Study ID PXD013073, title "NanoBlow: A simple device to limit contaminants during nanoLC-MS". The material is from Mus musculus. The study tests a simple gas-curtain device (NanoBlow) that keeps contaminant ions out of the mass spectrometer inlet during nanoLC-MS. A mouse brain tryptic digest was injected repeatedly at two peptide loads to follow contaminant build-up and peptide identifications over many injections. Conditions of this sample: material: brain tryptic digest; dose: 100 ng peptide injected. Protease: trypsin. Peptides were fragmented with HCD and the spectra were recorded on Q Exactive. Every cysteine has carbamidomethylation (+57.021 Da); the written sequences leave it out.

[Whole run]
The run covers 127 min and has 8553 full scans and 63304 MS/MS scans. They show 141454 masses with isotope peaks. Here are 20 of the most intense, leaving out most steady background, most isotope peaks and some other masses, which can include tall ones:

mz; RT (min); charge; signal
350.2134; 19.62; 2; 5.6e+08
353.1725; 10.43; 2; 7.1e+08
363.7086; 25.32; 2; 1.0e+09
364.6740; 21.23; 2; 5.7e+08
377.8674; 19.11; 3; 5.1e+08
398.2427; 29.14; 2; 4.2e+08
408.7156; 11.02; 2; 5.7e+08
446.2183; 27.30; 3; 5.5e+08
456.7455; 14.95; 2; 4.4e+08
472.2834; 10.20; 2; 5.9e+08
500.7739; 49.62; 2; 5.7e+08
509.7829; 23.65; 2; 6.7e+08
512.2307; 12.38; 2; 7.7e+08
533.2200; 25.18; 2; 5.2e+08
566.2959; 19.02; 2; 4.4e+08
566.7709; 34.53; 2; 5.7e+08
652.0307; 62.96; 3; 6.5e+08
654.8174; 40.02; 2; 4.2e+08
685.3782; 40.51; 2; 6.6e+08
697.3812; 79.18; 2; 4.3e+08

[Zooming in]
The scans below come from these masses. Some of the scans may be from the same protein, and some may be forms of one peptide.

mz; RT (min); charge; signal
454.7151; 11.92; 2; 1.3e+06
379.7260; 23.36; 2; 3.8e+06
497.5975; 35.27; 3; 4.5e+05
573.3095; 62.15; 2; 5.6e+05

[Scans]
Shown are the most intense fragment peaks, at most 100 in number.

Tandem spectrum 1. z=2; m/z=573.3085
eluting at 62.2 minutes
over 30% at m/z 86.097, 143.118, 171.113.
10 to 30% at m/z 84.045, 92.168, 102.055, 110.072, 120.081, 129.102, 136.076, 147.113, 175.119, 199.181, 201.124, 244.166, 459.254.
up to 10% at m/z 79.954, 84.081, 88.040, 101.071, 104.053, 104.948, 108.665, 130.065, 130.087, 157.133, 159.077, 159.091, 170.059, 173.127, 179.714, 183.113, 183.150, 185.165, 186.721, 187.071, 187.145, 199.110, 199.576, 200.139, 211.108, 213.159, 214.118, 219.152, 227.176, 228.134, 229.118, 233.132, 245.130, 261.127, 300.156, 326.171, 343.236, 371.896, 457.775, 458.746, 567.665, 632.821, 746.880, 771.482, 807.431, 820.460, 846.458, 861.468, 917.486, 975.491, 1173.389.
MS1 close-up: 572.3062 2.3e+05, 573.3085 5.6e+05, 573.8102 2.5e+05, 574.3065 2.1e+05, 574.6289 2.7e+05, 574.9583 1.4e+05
Peak assignments: imm(E-H2O) (84.045), imm(K-NH3) (84.081), imm(L/I) (86.097), imm(E) (102.055), imm(M) (104.053), y1-H2O (129.102), y1-NH3 (130.087), a2 (143.118), y1 (147.113), b2 (171.113), y2 (244.166), b3 (300.156), y3 (343.236), y7 (846.458), y8 (975.491)
Candidate sequences: {"AVEVMCIVPK": "very strong"}

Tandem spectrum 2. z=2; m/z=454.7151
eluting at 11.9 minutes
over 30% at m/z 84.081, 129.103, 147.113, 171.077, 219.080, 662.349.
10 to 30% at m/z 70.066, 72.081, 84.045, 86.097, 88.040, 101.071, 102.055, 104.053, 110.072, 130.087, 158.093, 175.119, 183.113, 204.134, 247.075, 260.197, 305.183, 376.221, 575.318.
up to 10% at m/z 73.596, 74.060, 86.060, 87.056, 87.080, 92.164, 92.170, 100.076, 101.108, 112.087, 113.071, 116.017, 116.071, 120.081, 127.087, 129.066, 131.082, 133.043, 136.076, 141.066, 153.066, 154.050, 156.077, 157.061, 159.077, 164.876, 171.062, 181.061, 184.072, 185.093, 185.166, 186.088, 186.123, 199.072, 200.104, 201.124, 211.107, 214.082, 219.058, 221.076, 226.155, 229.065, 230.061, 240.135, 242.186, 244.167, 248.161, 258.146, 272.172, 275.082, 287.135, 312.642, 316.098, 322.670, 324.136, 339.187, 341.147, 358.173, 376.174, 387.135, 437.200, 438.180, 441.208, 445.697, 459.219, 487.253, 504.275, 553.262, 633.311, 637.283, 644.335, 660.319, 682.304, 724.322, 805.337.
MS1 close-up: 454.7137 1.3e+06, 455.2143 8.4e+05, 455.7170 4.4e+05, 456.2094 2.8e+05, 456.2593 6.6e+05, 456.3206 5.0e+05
Peak assignments: imm(T) (74.060), imm(Q-NH3) (84.045), imm(K-NH3) (84.081), a1 (88.040), imm(Q) (101.071), imm(K) (101.108), imm(M) (104.053), y1-H2O (129.103), y1-NH3 (130.087), y1 (147.113), y2-H2O (186.123), y2 (204.134), a2 (219.080), b2-H2O (229.065), b2 (247.075), internal SAQ (287.135), y3 (305.183), b3-H2O (316.098), y7-H2O 2+ (322.670), internal SAQA (358.173), y4 (376.221), b4-H2O (387.135), y5-NH3 (487.253), y5 (504.275), y6 (575.318), y7-H2O (644.335), y7 (662.349)
Candidate sequences: {"DMSAQATGK": "very strong"}

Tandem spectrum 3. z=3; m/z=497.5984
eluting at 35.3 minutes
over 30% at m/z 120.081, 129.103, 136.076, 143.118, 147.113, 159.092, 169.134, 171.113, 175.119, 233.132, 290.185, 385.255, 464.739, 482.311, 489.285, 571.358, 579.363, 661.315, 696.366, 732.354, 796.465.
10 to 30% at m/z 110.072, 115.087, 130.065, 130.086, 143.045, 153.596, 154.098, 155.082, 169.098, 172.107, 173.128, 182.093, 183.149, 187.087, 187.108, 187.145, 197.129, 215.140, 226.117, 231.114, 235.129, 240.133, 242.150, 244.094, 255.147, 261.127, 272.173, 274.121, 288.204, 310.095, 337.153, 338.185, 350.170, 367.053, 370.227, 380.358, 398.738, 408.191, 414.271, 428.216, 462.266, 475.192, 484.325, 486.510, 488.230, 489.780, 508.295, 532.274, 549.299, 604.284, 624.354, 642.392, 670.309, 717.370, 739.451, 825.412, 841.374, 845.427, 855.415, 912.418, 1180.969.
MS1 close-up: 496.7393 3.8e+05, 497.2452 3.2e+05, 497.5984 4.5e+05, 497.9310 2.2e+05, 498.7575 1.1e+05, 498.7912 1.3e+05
Peak assignments: y1 (175.119), b2 (244.094), y2-NH3 (255.147), y2 (272.173), y5 2+ (290.185), y3 (385.255), y4 (482.311), y5 (579.363), y11 2+ (624.354), b7 (841.374), b8 (912.418)
Candidate sequences: {"DQQRPSEAPPIPR": "very strong"}
Probable second peptide in the scan: QAGPASVPLR/2 at m/z 498.29, with y2 (288.204), y4 (484.325), y5 (571.358), y6 (642.392), y7 (739.451), y8 (796.465)

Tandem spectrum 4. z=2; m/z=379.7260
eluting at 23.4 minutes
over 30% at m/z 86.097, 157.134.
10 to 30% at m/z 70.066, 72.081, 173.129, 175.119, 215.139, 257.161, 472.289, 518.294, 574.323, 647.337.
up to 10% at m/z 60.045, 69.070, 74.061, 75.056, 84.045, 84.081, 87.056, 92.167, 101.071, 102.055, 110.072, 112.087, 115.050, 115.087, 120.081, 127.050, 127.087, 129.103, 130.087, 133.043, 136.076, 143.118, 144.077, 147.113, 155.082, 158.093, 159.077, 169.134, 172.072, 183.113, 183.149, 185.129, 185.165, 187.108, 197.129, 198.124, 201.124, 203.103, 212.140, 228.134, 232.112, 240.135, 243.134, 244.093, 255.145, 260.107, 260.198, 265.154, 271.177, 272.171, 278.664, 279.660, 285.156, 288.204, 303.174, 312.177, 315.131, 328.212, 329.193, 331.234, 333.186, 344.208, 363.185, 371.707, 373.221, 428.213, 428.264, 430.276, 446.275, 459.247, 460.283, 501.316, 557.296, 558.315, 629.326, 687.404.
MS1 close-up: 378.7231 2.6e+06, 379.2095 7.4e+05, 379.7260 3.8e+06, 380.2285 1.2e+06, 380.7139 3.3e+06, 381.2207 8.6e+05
Peak assignments: imm(E-H2O) (84.045), imm(K-NH3) (84.081), imm(L/I) (86.097), imm(N) (87.056), imm(E) (102.055), y1-H2O (129.103), y1-NH3 (130.087), y1 (147.113), a2 (157.134), b2 (185.129), y2 (260.198), a3 (271.177), internal NEA (315.131), y3 (331.234), y6 2+ (344.208), b4 (428.213), y4 (460.283), y5-NH3 (557.296), y5 (574.323), y6 (687.404)
Candidate sequences: {"ALNEALK": "very strong"}

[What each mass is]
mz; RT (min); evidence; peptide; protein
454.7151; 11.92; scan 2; DMSAQATGK; Aars1
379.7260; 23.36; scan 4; ALNEALK; Aars1 (or a close relative)
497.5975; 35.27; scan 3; DQQRPSEAPPIPR; Rin1
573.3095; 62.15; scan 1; AVEVMCIVPK; Trio

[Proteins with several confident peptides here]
- Scans 2 and 4: 2 peptides of Alanine--tRNA ligase, cytoplasmic (Aars1, Q8BGQ7). These scans cover residues 870-876 and 935-943 of its 968 residues. 1 of the peptides could also come from a close relative.